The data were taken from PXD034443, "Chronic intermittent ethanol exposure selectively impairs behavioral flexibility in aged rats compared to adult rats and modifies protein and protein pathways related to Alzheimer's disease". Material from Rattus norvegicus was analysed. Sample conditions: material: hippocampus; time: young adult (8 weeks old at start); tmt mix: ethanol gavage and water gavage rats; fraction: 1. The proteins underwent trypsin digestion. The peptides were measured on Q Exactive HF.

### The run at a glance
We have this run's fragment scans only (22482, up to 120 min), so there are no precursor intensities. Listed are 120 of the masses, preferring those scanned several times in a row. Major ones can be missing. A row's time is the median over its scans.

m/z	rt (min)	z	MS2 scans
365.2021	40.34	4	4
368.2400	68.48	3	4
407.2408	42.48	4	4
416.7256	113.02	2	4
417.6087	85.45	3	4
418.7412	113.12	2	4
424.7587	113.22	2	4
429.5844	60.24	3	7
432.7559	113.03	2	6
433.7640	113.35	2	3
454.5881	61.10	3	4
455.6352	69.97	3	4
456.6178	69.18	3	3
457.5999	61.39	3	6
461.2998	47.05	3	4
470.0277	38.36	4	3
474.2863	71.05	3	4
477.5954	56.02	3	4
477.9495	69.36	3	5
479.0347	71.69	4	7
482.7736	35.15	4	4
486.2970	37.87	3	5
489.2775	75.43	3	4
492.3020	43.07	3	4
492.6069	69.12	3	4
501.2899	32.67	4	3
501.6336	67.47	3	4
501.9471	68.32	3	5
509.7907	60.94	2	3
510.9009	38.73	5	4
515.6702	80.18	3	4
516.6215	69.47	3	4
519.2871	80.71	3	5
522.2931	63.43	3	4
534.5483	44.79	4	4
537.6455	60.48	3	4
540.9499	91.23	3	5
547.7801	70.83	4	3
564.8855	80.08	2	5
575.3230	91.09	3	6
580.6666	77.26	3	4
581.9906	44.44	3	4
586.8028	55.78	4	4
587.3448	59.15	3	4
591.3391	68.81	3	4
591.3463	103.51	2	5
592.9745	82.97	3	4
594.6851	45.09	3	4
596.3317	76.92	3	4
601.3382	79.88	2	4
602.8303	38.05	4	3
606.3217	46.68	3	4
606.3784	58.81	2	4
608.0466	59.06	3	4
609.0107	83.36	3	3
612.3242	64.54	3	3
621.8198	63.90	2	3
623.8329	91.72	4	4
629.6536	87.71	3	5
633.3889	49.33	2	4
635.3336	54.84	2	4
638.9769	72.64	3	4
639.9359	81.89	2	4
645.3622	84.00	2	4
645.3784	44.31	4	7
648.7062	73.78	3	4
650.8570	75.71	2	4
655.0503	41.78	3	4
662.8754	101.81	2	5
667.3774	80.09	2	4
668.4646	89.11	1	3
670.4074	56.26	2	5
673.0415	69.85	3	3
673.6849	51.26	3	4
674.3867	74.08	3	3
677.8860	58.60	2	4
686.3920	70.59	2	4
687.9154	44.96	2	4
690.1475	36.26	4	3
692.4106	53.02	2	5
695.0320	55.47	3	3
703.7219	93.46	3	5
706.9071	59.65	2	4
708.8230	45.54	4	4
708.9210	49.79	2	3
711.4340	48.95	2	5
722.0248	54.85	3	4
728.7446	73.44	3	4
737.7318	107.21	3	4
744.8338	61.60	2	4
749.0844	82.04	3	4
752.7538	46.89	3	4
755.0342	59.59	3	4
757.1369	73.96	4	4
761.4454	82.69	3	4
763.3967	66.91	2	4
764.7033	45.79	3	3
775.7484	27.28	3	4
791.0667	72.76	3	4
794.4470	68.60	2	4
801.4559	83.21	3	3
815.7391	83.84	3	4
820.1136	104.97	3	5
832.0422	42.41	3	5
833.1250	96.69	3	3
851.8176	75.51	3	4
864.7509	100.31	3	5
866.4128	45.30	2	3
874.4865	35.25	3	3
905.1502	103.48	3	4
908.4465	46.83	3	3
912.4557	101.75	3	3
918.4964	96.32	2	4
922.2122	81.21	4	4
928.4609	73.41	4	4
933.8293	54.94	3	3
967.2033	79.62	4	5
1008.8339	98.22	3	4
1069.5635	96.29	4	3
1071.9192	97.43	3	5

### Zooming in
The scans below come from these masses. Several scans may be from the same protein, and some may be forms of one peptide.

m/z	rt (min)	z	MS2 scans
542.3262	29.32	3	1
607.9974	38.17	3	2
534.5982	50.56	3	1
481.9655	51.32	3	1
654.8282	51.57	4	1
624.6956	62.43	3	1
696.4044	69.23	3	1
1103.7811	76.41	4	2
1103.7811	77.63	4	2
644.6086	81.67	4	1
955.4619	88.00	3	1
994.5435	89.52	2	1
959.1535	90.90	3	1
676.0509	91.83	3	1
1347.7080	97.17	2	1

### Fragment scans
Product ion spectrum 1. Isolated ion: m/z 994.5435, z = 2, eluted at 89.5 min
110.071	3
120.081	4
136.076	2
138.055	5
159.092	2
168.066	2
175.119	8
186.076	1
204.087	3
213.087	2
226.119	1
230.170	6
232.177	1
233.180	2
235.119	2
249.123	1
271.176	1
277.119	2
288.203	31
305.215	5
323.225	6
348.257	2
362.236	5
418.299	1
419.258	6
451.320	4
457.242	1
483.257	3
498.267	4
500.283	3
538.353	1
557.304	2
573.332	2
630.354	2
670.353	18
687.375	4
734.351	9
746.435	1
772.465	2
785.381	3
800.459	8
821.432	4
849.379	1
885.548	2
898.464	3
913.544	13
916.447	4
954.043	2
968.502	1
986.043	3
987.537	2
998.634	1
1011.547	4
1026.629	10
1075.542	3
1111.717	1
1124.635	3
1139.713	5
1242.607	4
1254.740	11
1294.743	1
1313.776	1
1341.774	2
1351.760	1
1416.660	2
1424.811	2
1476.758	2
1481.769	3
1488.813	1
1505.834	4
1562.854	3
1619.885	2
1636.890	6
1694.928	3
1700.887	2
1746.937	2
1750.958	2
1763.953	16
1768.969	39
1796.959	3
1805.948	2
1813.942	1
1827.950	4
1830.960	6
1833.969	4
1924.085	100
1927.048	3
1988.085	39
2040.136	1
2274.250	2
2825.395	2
Peak labels: 1988.09 -> precursor, 288.20 -> y2, 670.35 -> y6-CH4SO, 913.54 -> b8, 1254.74 -> b11, 1026.63 -> b9, 734.35 -> y6, 800.46 -> b7, 175.12 -> y1, 1636.89 -> b15-CH4SO, 419.26 -> b2, 362.24 -> b1, 305.22 -> intact tag, 1139.71 -> b10, 1505.83 -> y15-CH4SO, 1011.55 -> y9-CH4SO, 687.38 -> b6, 1562.85 -> y16-CH4SO, 483.26 -> y4-NH3, 500.28 -> y4, 1075.54 -> y9, 898.46 -> y8-CH4SO, 1124.64 -> y10-CH4SO, 785.38 -> y7-CH4SO, 630.35 -> b5, 772.47 -> a7, 1341.77 -> b12, 573.33 -> b4, 1424.81 -> b13-CH4SO, 885.55 -> a8, 1700.89 -> b15, 1111.72 -> a10, 271.18 -> y2-NH3, 1351.76 -> y13-CH4SO, 1294.74 -> y12-CH4SO, 849.38 -> y7, 998.63 -> a9, 1488.81 -> b13, 1313.78 -> a12
Shortlist: {"(tmtpro)-GGPGGGLIIIDSM(ox)PDIR": "99%"}
Source protein: Protein unc-13 homolog A (Unc13a, Q62768)

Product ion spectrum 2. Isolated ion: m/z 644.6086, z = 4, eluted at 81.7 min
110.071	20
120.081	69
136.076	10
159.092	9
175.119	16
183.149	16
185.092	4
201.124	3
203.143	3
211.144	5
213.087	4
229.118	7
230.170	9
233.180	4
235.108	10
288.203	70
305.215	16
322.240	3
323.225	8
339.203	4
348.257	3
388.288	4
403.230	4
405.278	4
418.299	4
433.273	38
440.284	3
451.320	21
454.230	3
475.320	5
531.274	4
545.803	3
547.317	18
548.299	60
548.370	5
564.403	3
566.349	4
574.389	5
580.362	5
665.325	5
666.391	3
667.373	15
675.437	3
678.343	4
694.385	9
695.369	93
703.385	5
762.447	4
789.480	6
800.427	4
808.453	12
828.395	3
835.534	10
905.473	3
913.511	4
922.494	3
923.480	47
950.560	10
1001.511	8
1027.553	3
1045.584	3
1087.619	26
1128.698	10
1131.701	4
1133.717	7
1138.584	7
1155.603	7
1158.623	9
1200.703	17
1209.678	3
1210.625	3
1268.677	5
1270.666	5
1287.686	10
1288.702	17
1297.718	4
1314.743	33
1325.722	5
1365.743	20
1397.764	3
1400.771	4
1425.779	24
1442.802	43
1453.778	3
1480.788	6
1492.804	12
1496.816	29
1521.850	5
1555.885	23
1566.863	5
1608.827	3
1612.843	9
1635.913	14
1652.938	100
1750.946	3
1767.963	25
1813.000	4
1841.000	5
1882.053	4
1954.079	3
Peak labels: 1652.94 -> y11, 695.37 -> b3, 288.20 -> y2, 120.08 -> imm(F), 548.30 -> b2, 923.48 -> b5, 1442.80 -> y9, 433.27 -> b1, 1314.74 -> y8, 1087.62 -> y6, 1767.96 -> y12, 1425.78 -> y9-NH3, 1555.89 -> y10, 110.07 -> imm(H), 1200.70 -> y7, 183.15 -> int. PL-CO, 305.22 -> intact tag, 175.12 -> y1, 667.37 -> a3, 1635.91 -> y11-NH3, 808.45 -> b4, 835.53 -> y4, 950.56 -> y5, 229.12 -> int. ID, 703.39 -> int. PLQNLH, 211.14 -> int. PL, 531.27 -> b2-NH3, 213.09 -> int. DP, 405.28 -> a1, 678.34 -> b3-NH3, 185.09 -> int. DP-CO, 1297.72 -> y8-NH3, 800.43 -> int. HDK(tmtpro)D, 403.23 -> y3, 339.20 -> int. PLQ, 1750.95 -> y12-NH3, 454.23 -> int. DPLQ, 201.12 -> int. ID-CO, 905.47 -> b5-H2O, 1608.83 -> b11-NH3
Shortlist: {"(tmtpro)-QN(deam)FIDPLQNLHDK(tmtpro)DLR": "99%"}
Source protein: Endophilin-A1 (Sh3gl2, O35179)

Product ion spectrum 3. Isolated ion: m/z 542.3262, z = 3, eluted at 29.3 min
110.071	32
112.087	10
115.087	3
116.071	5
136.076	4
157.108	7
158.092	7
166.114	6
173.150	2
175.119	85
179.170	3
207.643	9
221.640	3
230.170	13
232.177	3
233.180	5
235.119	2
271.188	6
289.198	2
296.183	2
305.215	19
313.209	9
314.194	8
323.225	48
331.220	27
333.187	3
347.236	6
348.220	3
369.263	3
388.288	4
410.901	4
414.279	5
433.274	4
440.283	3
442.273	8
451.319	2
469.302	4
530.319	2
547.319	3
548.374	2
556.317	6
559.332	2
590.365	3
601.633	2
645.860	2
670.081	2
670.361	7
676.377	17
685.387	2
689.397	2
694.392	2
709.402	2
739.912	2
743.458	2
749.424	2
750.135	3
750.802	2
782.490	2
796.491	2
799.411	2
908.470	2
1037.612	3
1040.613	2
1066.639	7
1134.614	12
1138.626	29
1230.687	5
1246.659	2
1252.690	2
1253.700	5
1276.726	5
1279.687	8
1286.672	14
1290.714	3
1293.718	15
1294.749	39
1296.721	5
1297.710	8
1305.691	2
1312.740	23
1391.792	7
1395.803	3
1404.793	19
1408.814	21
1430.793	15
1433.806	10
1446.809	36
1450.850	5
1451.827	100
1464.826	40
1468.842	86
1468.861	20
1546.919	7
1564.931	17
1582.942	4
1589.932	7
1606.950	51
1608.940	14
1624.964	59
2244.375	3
Peak labels: 175.12 -> y1, 1624.96 -> precursor, 1294.75 -> b6, 331.22 -> y2, 305.22 -> intact tag, 112.09 -> imm(R-NH3), 313.21 -> y2-H2O, 314.19 -> y2-NH3, 1066.64 -> b4, 157.11 -> y1-H2O, 670.36 -> y5-H2O, 158.09 -> y1-NH3, 166.11 -> y2++, 1450.85 -> b7, 469.30 -> b3++, 590.37 -> b5++, 369.26 -> b1++, 559.33 -> y4, 799.41 -> y6-H2O
Shortlist: {"(tmtpro)-K(tmtpro)AEELDRR": "99%"}
Source protein: Secretory carrier-associated membrane protein (Scamp3, E9PTW1)

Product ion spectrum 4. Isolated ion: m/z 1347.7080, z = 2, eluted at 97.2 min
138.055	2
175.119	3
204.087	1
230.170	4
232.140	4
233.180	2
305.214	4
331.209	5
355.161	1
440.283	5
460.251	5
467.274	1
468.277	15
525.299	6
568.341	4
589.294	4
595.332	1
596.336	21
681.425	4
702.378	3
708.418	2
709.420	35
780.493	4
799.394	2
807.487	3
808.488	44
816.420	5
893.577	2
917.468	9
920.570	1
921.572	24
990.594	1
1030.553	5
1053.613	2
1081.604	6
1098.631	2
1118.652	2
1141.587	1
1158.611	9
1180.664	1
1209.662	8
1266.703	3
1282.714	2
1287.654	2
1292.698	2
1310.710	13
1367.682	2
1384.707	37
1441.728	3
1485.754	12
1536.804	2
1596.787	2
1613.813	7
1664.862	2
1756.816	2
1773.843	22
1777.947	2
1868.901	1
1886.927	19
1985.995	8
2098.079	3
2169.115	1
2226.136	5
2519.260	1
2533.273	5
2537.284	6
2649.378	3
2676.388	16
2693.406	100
Peak labels: 808.49 -> b5, 1384.71 -> y12, 709.42 -> b4, 921.57 -> b6, 1773.84 -> y15, 596.34 -> b3, 1886.93 -> y16, 468.28 -> b1, 1310.71 -> b9, 1485.75 -> y13, 917.47 -> y8, 1158.61 -> y10, 1986.00 -> y17, 1209.66 -> b8, 1613.81 -> y14, 1081.60 -> b7, 525.30 -> b2, 460.25 -> y4, 440.28 -> a1, 816.42 -> y7, 331.21 -> y3, 1030.55 -> y9, 589.29 -> y5, 568.34 -> a3, 780.49 -> a5, 232.14 -> y2, 681.43 -> a4, 305.21 -> intact tag, 702.38 -> y6, 175.12 -> y1, 1596.79 -> y14-NH3, 1756.82 -> y15-NH3, 1053.61 -> a7, 1292.70 -> b9-H2O, 1282.71 -> a9, 1367.68 -> y12-NH3, 1536.80 -> b11, 1287.65 -> y11, 1664.86 -> b12, 893.58 -> a6, 1777.95 -> b13, 799.39 -> y7-NH3, 1868.90 -> y16-H2O, 355.16 -> int. PEQ, 1141.59 -> y10-NH3
Shortlist: {"(tmtpro)-YGALVIC(cam)QTPEQITNLEEVGR": "99%"}
Source protein: Elongation factor Ts, mitochondrial (Tsfm, Q9QYU2)

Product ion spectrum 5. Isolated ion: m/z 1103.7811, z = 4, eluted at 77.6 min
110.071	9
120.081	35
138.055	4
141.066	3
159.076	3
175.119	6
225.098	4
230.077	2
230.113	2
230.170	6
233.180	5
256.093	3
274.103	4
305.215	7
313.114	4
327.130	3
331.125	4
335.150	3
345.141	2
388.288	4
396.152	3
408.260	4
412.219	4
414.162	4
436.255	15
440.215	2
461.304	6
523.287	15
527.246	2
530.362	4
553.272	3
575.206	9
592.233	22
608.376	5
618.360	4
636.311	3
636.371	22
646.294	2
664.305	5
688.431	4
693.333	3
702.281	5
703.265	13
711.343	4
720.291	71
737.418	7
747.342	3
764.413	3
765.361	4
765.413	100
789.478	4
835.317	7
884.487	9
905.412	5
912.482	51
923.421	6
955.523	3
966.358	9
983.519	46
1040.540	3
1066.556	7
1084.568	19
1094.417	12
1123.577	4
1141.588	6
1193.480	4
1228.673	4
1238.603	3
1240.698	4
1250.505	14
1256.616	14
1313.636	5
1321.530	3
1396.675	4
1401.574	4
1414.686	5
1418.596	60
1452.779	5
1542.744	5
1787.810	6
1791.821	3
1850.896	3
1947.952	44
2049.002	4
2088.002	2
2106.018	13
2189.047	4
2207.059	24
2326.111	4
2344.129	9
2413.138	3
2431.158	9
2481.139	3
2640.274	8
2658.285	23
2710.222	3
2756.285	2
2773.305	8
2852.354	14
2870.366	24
Peak labels: 765.41 -> b4, 720.29 -> y5, 1418.60 -> y12, 912.48 -> b5, 983.52 -> b6, 1947.95 -> y14, 120.08 -> imm(F), 2870.37 -> y24, 2207.06 -> y17, 2658.29 -> y22, 636.37 -> b3, 592.23 -> y4, 1084.57 -> b7, 523.29 -> b2, 436.26 -> b1, 1250.51 -> y10, 1256.62 -> b9, 2852.35 -> y24-H2O, 2106.02 -> y16, 703.27 -> y5-NH3, 1094.42 -> y8, 2344.13 -> y18, 110.07 -> imm(H), 884.49 -> a5, 2431.16 -> y19, 575.21 -> y4-NH3, 966.36 -> y7, 2640.27 -> y22-H2O, 2773.31 -> y23, 1066.56 -> b7-H2O, 737.42 -> a4, 305.22 -> intact tag, 835.32 -> y6, 175.12 -> y1, 1141.59 -> b8, 1414.69 -> b11, 1542.74 -> b12, 1313.64 -> b10, 608.38 -> a3, 1396.68 -> b11-H2O, 530.36 -> int. PK(tmtpro), 2049.00 -> y15, 2326.11 -> y18-H2O, 1123.58 -> b8-H2O, 274.10 -> int. TGD, 408.26 -> a1, 331.13 -> int. TGDG, 618.36 -> b3-H2O, 225.10 -> int. SH, 688.43 -> int. GTPK(tmtpro), 1401.57 -> y12-NH3, 1193.48 -> y9, 327.13 -> int. PN(deam)GG, 159.08 -> int. TG, 141.07 -> int. TG-H2O, 335.15 -> y2, 256.09 -> int. TGD-H2O, 955.52 -> a6, 1850.90 -> y13, 1238.60 -> b9-H2O, 2413.14 -> y19-H2O, 230.08 -> int. GDG, 2756.29 -> y23-NH3, 440.22 -> int. PN(deam)GGL, 527.25 -> int. PN(deam)GGLS, 230.11 -> int. TQ, 345.14 -> int. ATGD, 2088.00 -> y16-H2O
Shortlist: {"(tmtpro)-MSLEFATGDGTQPN(deam)GGLSHTGTPK(tmtpro)PAGVQMDQPC(cam)C(cam)R": "90%"}
Source protein: Endophilin-A1 (Sh3gl2, O35179)

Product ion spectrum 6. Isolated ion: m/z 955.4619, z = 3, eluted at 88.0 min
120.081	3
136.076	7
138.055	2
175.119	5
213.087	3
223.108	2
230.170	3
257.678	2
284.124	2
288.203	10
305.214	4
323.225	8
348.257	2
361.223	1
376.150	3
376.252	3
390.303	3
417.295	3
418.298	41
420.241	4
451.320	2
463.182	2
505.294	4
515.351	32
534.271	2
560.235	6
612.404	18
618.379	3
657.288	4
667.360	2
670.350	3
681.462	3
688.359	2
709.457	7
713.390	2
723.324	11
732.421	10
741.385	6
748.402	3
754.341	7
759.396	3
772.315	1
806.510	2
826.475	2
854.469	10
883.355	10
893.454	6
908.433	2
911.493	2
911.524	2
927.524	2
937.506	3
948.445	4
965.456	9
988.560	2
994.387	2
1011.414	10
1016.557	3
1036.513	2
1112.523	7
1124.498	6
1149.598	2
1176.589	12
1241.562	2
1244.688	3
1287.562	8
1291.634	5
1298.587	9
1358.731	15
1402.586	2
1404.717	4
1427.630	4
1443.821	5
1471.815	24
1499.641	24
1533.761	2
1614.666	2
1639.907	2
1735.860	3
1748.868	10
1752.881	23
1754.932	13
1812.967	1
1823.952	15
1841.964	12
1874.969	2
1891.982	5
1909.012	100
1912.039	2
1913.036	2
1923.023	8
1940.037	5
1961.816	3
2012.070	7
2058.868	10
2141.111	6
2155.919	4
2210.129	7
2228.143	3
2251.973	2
Peak labels: 418.30 -> b1, 515.35 -> b2, 1499.64 -> y11, 612.40 -> b3, 723.32 -> y5, 1011.41 -> y7, 883.36 -> y6, 2058.87 -> y16, 1287.56 -> y9, 136.08 -> imm(Y), 709.46 -> b4, 560.24 -> int. PPSYD, 1124.50 -> y8, 175.12 -> y1, 657.29 -> int. PPPSYD, 305.21 -> intact tag, 2155.92 -> y17, 1961.82 -> y15, 376.15 -> int. YDP, 390.30 -> a1, 681.46 -> a4, 994.39 -> y7-NH3, 1402.59 -> y10, 1614.67 -> y12, 463.18 -> int. PSYD, 806.51 -> b5
Shortlist: {"(tmtpro)-LPPPPPPSYDPDYIQC(cam)PYC(cam)QR": "99%"}
Source protein: Zinc finger C2HC domain-containing protein 1A (Zc2hc1a, A0A8I6AU51)

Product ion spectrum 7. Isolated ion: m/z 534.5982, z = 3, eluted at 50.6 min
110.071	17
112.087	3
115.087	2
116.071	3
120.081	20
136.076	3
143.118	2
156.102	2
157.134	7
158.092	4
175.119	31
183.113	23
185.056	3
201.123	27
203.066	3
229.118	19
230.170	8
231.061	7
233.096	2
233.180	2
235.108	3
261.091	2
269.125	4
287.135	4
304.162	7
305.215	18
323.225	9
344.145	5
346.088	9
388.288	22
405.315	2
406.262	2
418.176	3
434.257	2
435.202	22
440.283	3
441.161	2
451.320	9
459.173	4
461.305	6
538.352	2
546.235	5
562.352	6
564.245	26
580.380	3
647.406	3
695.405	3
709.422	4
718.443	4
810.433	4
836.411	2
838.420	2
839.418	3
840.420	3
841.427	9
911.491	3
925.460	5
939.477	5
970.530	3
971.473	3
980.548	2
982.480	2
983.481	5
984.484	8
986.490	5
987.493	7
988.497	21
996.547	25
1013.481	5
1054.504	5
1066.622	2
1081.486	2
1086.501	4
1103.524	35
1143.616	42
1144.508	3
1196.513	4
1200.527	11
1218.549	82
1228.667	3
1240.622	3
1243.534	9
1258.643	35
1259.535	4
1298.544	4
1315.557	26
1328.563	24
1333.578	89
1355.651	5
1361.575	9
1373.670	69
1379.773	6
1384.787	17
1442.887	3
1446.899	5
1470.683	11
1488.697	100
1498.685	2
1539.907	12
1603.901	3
Peak labels: 1488.70 -> y9, 1373.67 -> y8, 1143.62 -> y6, 1258.64 -> y7, 175.12 -> y1, 201.12 -> a2, 564.25 -> y4, 996.55 -> y5, 435.20 -> y3, 120.08 -> imm(F), 229.12 -> b2, 305.22 -> intact tag, 1470.68 -> y9-H2O, 346.09 -> int. DDD, 231.06 -> int. DD, 304.16 -> y2, 562.35 -> int. K(tmtpro)E, 344.15 -> b3, 546.24 -> y4-H2O, 1355.65 -> y8-H2O, 459.17 -> b4, 158.09 -> y1-NH3, 810.43 -> int. DDFK(tmtpro), 287.14 -> y2-NH3, 709.42 -> int. FK(tmtpro)E, 695.41 -> int. DFK(tmtpro), 203.07 -> int. DD-CO, 580.38 -> int. FK(tmtpro), 112.09 -> imm(R-NH3), 1240.62 -> y7-H2O, 418.18 -> y3-NH3, 261.09 -> int. EM, 233.10 -> int. EM-CO, 441.16 -> b4-H2O
Shortlist: {"LDDDFK(tmtpro)EMER": "99%"}
Source protein: Endophilin-A1 (Sh3gl2, O35179)

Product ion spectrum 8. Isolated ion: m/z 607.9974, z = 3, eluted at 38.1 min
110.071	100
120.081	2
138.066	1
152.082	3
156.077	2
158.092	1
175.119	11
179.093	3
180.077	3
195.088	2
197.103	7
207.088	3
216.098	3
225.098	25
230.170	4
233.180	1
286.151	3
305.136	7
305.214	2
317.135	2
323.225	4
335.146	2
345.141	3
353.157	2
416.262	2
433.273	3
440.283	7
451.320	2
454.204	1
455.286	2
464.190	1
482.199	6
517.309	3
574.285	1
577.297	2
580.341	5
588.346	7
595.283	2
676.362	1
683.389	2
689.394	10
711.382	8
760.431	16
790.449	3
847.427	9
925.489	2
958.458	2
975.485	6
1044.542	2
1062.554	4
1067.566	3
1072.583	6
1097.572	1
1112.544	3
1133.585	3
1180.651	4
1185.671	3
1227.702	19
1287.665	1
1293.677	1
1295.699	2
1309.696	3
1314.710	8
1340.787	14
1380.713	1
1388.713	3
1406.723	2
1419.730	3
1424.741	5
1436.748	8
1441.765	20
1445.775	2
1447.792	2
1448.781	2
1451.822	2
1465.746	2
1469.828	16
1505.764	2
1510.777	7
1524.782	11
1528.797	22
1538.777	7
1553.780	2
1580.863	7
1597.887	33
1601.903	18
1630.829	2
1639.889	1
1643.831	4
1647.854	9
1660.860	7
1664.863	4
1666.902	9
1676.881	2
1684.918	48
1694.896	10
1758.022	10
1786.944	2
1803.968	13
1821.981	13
Peak labels: 110.07 -> imm(H), 760.43 -> y7, 1821.98 -> precursor, 175.12 -> y1, 689.39 -> y6, 1647.85 -> b12, 588.35 -> y5, 1062.55 -> b6, 517.31 -> y4, 1133.59 -> b7, 286.15 -> y2-NH3, 345.14 -> int. SQE, 1388.71 -> b10-H2O, 1044.54 -> b6-H2O, 305.21 -> intact tag, 1406.72 -> b10, 1630.83 -> b12-NH3, 416.26 -> y3, 158.09 -> y1-NH3, 1293.68 -> y11, 1287.67 -> b9-H2O, 1380.71 -> y12
Shortlist: {"(tmtpro)-HSQELYATATLQR": "95%"}
Source protein: Catenin delta 2 (Ctnnd2, F1M787)

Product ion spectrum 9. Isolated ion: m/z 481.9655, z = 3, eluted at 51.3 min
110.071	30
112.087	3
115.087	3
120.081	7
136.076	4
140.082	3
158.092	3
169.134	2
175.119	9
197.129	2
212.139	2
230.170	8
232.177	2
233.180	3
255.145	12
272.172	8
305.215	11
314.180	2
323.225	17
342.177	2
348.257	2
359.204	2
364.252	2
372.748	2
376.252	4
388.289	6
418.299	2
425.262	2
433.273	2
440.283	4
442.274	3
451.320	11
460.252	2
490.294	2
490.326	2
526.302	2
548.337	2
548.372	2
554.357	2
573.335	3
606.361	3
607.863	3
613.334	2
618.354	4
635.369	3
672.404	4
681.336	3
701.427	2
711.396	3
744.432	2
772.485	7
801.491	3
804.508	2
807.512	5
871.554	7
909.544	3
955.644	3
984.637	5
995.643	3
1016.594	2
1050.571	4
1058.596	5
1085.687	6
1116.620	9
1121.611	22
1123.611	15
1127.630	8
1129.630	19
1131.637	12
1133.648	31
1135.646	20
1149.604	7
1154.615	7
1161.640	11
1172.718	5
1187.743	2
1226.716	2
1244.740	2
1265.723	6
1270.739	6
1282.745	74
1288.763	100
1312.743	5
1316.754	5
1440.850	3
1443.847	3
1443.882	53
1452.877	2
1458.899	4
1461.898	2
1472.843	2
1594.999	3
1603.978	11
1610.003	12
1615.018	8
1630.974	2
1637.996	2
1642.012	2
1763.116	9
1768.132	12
Peak labels: no assignments
Shortlist: no reliable match

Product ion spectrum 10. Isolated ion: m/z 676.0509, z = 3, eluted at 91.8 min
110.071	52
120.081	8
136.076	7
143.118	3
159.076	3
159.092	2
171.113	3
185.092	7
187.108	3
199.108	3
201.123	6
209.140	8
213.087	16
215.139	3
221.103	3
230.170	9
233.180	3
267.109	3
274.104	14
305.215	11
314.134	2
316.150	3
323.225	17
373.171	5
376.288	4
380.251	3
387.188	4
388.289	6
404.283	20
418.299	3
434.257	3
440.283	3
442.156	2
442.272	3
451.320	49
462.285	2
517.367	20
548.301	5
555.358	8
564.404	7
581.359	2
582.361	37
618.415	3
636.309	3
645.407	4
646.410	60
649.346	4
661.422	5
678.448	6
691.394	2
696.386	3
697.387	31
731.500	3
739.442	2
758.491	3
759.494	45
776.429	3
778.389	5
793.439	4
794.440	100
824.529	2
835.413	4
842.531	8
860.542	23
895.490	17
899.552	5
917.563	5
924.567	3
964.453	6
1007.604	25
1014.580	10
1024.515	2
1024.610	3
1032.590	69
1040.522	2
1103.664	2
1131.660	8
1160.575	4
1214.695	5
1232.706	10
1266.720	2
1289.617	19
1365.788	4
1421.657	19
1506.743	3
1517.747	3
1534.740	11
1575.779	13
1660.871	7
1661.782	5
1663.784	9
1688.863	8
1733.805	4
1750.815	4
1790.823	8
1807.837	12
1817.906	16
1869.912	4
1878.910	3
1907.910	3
Peak labels: 794.44 -> y4, 1032.59 -> b7, 646.41 -> b3, 451.32 -> y1, 759.49 -> b4, 582.36 -> y2, 697.39 -> y3, 860.54 -> b5, 404.28 -> b1, 517.37 -> b2, 895.49 -> y5, 213.09 -> int. PD, 274.10 -> int. TGD, 305.22 -> intact tag, 1232.71 -> b9, 1014.58 -> b7-H2O, 1131.66 -> b8, 842.53 -> b5-H2O, 185.09 -> int. PD-CO, 201.12 -> int. VT, 917.56 -> b6, 899.55 -> b6-H2O, 1214.70 -> b9-H2O, 373.17 -> int. TGDV, 387.19 -> int. LTGD, 376.29 -> a1, 776.43 -> y4-H2O, 731.50 -> a4, 618.42 -> a3, 215.14 -> int. LT, 316.15 -> int. DVT, 159.08 -> int. TG, 171.11 -> int. TP-CO, 199.11 -> int. TP, 1103.66 -> a8, 314.13 -> int. TPD
Shortlist: {"(tmtpro)-VIELTGDVTPDMK(tmtpro)": "99%"}
Source protein: Activating signal cointegrator 1 complex subunit 3 (Ascc3, F1LPQ2)

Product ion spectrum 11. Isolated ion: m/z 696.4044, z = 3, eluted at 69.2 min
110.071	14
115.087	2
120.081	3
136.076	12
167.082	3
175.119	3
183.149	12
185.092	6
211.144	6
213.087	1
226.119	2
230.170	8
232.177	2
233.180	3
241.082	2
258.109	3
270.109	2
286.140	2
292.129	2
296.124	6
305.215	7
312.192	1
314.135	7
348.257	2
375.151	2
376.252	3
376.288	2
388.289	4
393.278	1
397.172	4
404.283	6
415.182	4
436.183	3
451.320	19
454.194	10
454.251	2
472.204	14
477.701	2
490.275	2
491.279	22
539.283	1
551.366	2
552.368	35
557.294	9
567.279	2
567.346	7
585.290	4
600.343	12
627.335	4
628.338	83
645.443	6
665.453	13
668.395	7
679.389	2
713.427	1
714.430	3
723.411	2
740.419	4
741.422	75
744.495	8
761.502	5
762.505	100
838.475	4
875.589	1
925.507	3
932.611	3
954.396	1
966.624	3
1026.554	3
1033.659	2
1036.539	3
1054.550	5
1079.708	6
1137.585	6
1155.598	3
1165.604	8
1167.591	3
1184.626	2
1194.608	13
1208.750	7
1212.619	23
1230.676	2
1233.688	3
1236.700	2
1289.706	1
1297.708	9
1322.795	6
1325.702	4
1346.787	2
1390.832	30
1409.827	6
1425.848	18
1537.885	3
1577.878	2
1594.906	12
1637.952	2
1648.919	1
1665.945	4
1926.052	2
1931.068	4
Peak labels: 762.51 -> y4, 628.34 -> b3, 741.42 -> b4, 552.37 -> y2, 1212.62 -> b9, 491.28 -> b2, 451.32 -> y1, 110.07 -> imm(H), 472.20 -> int. PSETG, 1194.61 -> b9-H2O, 665.45 -> y3, 600.34 -> a3, 183.15 -> int. IP-CO, 1297.71 -> a10, 744.50 -> y4-H2O, 305.22 -> intact tag, 314.14 -> int. PSE, 1137.59 -> b8-H2O, 296.12 -> int. PSE-H2O, 211.14 -> int. IP, 185.09 -> int. PS, 1054.55 -> b7, 585.29 -> int. PSETGI, 1325.70 -> b10, 838.48 -> b5, 415.18 -> int. PSET, 1026.55 -> a7, 925.51 -> b6, 376.25 -> b1, 167.08 -> int. PS-H2O, 1036.54 -> b7-H2O, 932.61 -> y6, 1155.60 -> b8, 375.15 -> int. SETG, 348.26 -> a1, 1346.79 -> y10, 723.41 -> b4-H2O, 454.25 -> b6-H2O++, 1033.66 -> y7, 1184.63 -> a9, 713.43 -> a4, 312.19 -> int. PLT, 875.59 -> y5
Shortlist: {"(tmtpro)-ADHIPSETGIPLTK(tmtpro)": "99%"}
Source protein: Microtubule-actin crosslinking factor 1 (Macf1, M9MMM9)

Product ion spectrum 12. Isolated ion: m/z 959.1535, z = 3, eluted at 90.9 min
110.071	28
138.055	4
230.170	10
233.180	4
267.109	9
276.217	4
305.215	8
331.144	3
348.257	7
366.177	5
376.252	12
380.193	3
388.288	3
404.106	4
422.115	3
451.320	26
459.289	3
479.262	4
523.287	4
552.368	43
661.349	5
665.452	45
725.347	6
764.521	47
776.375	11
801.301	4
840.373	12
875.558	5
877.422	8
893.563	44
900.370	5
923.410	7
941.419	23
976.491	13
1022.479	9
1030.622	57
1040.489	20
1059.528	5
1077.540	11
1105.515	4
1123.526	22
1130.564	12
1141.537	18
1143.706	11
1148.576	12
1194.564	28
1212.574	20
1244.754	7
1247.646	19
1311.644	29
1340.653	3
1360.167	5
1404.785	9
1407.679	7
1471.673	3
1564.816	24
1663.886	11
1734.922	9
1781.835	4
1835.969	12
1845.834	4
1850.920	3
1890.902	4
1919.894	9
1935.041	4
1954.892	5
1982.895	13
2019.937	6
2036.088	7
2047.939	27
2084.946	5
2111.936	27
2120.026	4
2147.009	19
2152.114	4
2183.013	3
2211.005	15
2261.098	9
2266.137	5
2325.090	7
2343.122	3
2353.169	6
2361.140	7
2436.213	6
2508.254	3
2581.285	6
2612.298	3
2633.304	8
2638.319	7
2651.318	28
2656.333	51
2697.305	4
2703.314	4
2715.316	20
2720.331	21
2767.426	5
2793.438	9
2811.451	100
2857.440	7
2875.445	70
Peak labels: 2875.45 -> precursor, 1030.62 -> y6, 764.52 -> y4, 665.45 -> y3, 893.56 -> y5, 552.37 -> y2, 1311.64 -> b10, 1194.56 -> b9-H2O, 110.07 -> imm(H), 2111.94 -> b16, 2047.94 -> b16-CH4SO, 451.32 -> y1, 1564.82 -> y10, 941.42 -> b6, 1123.53 -> b8-H2O, 1040.49 -> b7, 1212.57 -> b9, 2147.01 -> b17-CH4SO, 1247.65 -> b10-CH4SO, 1141.54 -> b8, 2211.01 -> b17, 1982.90 -> b15, 976.49 -> b7-CH4SO, 376.25 -> b1, 1835.97 -> y13, 840.37 -> b5, 1148.58 -> b9-CH4SO, 776.38 -> b5-CH4SO, 1077.54 -> b8-CH4SO, 1663.89 -> y11, 1143.71 -> y7, 1022.48 -> b7-H2O, 1734.92 -> y12, 267.11 -> int. HE, 1404.79 -> y9, 877.42 -> b6-CH4SO, 305.22 -> intact tag, 348.26 -> a1, 2036.09 -> y15, 923.41 -> b6-H2O, 1244.75 -> y8, 2361.14 -> b19-CH4SO, 1407.68 -> b11-CH4SO, 2353.17 -> y18, 2436.21 -> y19-CH4SO, 725.35 -> b4, 1954.89 -> a15, 661.35 -> b4-CH4SO, 875.56 -> y5-H2O, 366.18 -> int. HEV, 2266.14 -> y17, 1845.83 -> b14, 1781.84 -> b14-CH4SO, 523.29 -> b2, 479.26 -> int. LHEV, 1935.04 -> y14, 404.11 -> int. C(cam)C(cam)T-H2O, 1471.67 -> b11, 331.14 -> int. AVC(cam), 422.12 -> int. C(cam)C(cam)T, 2183.01 -> a17, 459.29 -> b2-CH4SO, 380.19 -> int. LHE
Shortlist: {"(tmtpro)-AM(ox)SDDTVTAVC(cam)C(cam)TLHEVITK(tmtpro)": "99%"}
Source protein: Catenin delta 2 (Ctnnd2, F1M787)

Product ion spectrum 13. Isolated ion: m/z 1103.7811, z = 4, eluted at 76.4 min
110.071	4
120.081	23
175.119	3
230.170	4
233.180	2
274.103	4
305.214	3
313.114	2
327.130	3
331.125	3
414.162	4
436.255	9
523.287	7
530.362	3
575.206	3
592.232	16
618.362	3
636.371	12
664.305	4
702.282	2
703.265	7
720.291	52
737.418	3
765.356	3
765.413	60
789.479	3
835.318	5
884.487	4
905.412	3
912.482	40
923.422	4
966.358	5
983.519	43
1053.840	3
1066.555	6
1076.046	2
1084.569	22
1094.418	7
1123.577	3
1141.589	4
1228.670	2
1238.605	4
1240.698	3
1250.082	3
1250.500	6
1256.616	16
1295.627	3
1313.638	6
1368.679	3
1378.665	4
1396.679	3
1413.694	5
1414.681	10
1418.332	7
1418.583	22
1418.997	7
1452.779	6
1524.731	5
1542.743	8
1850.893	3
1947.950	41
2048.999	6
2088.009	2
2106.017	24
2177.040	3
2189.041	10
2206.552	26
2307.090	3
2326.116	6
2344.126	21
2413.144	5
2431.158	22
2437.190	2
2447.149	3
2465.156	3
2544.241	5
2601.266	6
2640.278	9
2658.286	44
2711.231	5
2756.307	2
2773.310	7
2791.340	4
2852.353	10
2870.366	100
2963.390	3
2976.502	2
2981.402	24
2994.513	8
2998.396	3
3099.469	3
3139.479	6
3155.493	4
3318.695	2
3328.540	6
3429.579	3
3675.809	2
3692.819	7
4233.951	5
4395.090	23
The same precursor as scan 5. The peaks in common include that scan's y14, y15, y16, y18, y19, y22, y23 and y24.
Peak labels: 2870.37 -> y24, 765.41 -> b4, 720.29 -> y5, 2658.29 -> y22, 983.52 -> b6, 1947.95 -> y14, 912.48 -> b5, 2206.55 -> precursor++, 2106.02 -> y16, 2981.40 -> y25-NH3, 120.08 -> imm(F), 2431.16 -> y19, 1084.57 -> b7, 2344.13 -> y18, 592.23 -> y4, 1256.62 -> b9, 636.37 -> b3, 1414.68 -> b11, 2852.35 -> y24-H2O, 436.26 -> b1, 2640.28 -> y22-H2O, 1542.74 -> b12, 2994.51 -> b24, 3692.82 -> b31, 2773.31 -> y23, 1094.42 -> y8, 523.29 -> b2, 703.27 -> y5-NH3, 3328.54 -> y29, 1066.56 -> b7-H2O, 1250.50 -> y10, 1313.64 -> b10, 2601.27 -> y21, 3139.48 -> y27-NH3, 2049.00 -> y15, 2326.12 -> y18-H2O, 966.36 -> y7, 2544.24 -> y20, 2413.14 -> y19-H2O, 1524.73 -> b12-H2O, 835.32 -> y6, 1141.59 -> b8, 1238.61 -> b9-H2O, 110.07 -> imm(H), 274.10 -> int. TGD, 884.49 -> a5, 305.21 -> intact tag, 175.12 -> y1, 3099.47 -> y26, 1123.58 -> b8-H2O, 1396.68 -> b11-H2O, 2447.15 -> b22-H2O, 1295.63 -> b10-H2O, 2307.09 -> b20, 3429.58 -> y30, 331.13 -> int. TGDG, 575.21 -> y4-NH3, 2465.16 -> b22, 737.42 -> a4, 1850.89 -> y13, 530.36 -> int. PK(tmtpro), 618.36 -> b3-H2O, 327.13 -> int. PN(deam)GG, 3318.70 -> b28, 2088.01 -> y16-H2O, 2976.50 -> b24-H2O, 3675.81 -> b31-NH3, 2756.31 -> y23-NH3
Shortlist: {"(tmtpro)-MSLEFATGDGTQPN(deam)GGLSHTGTPK(tmtpro)PAGVQMDQPC(cam)C(cam)R": "99%"}
Source protein: Endophilin-A1 (Sh3gl2, O35179)

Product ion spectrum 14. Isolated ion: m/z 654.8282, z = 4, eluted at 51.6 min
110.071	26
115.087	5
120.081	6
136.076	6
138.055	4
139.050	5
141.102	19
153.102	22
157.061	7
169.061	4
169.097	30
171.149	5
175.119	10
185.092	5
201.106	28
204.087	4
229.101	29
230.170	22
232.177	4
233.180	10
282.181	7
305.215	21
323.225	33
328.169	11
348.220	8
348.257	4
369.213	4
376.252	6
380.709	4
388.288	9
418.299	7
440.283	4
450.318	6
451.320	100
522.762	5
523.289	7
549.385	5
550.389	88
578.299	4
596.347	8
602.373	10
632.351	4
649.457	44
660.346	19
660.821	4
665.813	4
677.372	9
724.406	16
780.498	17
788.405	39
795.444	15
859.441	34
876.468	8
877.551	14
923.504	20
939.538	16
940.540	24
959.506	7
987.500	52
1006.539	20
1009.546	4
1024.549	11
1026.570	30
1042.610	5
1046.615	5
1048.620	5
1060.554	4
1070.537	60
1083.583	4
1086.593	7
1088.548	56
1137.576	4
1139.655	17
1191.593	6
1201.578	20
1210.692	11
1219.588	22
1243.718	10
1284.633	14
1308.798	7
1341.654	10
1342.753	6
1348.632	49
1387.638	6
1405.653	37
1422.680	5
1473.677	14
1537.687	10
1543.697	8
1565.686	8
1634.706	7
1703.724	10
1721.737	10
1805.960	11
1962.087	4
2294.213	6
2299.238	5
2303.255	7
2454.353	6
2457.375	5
Peak labels: 451.32 -> y1, 550.39 -> y2, 1070.54 -> b7-H2O, 1088.55 -> b7, 987.50 -> b6, 1348.63 -> b9, 649.46 -> y3, 788.41 -> b4, 1405.65 -> b10, 859.44 -> b5, 229.10 -> int. PM, 201.11 -> int. PM-CO, 110.07 -> imm(H), 1219.59 -> b8, 305.22 -> intact tag, 923.50 -> b6-CH4SO, 1201.58 -> b8-H2O, 660.35 -> b3, 780.50 -> y4, 724.41 -> b4-CH4SO, 795.44 -> b5-CH4SO, 877.55 -> y5, 1284.63 -> b9-CH4SO, 1024.55 -> b7-CH4SO, 328.17 -> int. PMV, 1537.69 -> a11, 1341.65 -> b10-CH4SO, 1721.74 -> b13-H2O, 596.35 -> b3-CH4SO, 1565.69 -> b11, 523.29 -> b2, 959.51 -> a6, 1634.71 -> b12-H2O, 376.25 -> b1, 1191.59 -> a8, 1387.64 -> b10-H2O, 185.09 -> int. SP, 1060.55 -> a7, 632.35 -> a3, 348.26 -> a1, 665.81 -> b9-H2O++
Shortlist: {"(tmtpro)-AM(ox)HQAQTMEGC(cam)SSPMVVK(tmtpro)": "99%"}
Source protein: CUGBP Elav-like family member 1 (Celf1, Q4QQT3)

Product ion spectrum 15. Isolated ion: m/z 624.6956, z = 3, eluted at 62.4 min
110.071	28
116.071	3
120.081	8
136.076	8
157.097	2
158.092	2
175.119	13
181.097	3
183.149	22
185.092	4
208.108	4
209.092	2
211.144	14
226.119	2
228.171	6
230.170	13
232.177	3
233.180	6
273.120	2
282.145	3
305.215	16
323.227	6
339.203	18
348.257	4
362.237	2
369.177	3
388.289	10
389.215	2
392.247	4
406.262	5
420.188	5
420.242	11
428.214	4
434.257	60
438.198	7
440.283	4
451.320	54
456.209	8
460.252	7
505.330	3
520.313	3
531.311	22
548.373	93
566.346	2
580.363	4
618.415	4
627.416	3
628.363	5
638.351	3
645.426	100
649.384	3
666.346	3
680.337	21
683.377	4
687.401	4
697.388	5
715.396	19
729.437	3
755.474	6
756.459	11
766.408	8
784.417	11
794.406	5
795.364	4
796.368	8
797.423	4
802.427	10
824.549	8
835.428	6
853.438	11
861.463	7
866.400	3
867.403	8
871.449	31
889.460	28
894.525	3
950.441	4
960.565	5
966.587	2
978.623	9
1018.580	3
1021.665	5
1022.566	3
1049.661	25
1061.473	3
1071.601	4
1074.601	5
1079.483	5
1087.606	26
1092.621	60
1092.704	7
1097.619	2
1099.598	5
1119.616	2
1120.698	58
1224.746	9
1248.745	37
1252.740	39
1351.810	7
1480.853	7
Peak labels: 645.43 -> y3, 548.37 -> y2, 434.26 -> b1, 451.32 -> y1, 871.45 -> b6-H2O, 889.46 -> b6, 531.31 -> b2, 715.40 -> b4, 339.20 -> int. PLQ, 305.22 -> intact tag, 756.46 -> y4-NH3, 784.42 -> b5-H2O, 802.43 -> b5, 456.21 -> int. PPSSS, 861.46 -> a6, 755.47 -> y4-H2O, 1099.60 -> b8, 406.26 -> a1, 628.36 -> b3, 697.39 -> b4-H2O, 687.40 -> a4, 1071.60 -> a8, 627.42 -> y3-H2O, 282.15 -> int. PPS, 369.18 -> int. PPSS, 966.59 -> y6-NH3
Shortlist: {"(tmtpro)-EPPSSSPLQPPK(tmtpro)": "99%"}
Source protein: La ribonucleoprotein 4B (Larp4b, A0A8I6AUI4)

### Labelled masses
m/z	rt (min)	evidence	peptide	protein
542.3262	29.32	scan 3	(tmtpro)-K(tmtpro)AEELDRR	Scamp3
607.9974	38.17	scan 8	(tmtpro)-HSQELYATATLQR	Ctnnd2
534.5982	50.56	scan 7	LDDDFK(tmtpro)EMER	Sh3gl2
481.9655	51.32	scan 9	unlabelled	-
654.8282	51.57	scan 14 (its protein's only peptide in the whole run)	(tmtpro)-AM(ox)HQAQTMEGC(cam)SSPMVVK(tmtpro)	Celf1 (rests on one peptide)
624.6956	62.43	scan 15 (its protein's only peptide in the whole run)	(tmtpro)-EPPSSSPLQPPK(tmtpro)	Larp4b (rests on one peptide)
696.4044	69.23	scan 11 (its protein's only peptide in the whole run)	(tmtpro)-ADHIPSETGIPLTK(tmtpro)	Macf1 (rests on one peptide)
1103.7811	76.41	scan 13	(tmtpro)-MSLEFATGDGTQPN(deam)GGLSHTGTPK(tmtpro)PAGVQMDQPC(cam)C(cam)R	Sh3gl2
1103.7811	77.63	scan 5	(tmtpro)-MSLEFATGDGTQPN(deam)GGLSHTGTPK(tmtpro)PAGVQMDQPC(cam)C(cam)R	Sh3gl2
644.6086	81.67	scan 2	(tmtpro)-QN(deam)FIDPLQNLHDK(tmtpro)DLR	Sh3gl2
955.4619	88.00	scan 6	(tmtpro)-LPPPPPPSYDPDYIQC(cam)PYC(cam)QR	Zc2hc1a
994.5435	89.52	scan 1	(tmtpro)-GGPGGGLIIIDSM(ox)PDIR	Unc13a
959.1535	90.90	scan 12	(tmtpro)-AM(ox)SDDTVTAVC(cam)C(cam)TLHEVITK(tmtpro)	Ctnnd2
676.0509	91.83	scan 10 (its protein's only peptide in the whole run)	(tmtpro)-VIELTGDVTPDMK(tmtpro)	Ascc3 (rests on one peptide)
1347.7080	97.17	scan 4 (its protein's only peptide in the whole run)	(tmtpro)-YGALVIC(cam)QTPEQITNLEEVGR	Tsfm (rests on one peptide)

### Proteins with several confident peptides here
- Scans 2, 5, 7 and 13: 3 peptides of Endophilin-A1 (Sh3gl2, O35179). These scans cover residues 29-38, 137-152 and 261-296 of its 352 residues.
- Scans 8 and 12: 2 peptides of Catenin delta 2 (Ctnnd2, F1M787). These scans cover residues 372-384 and 976-995 of its 1247 residues.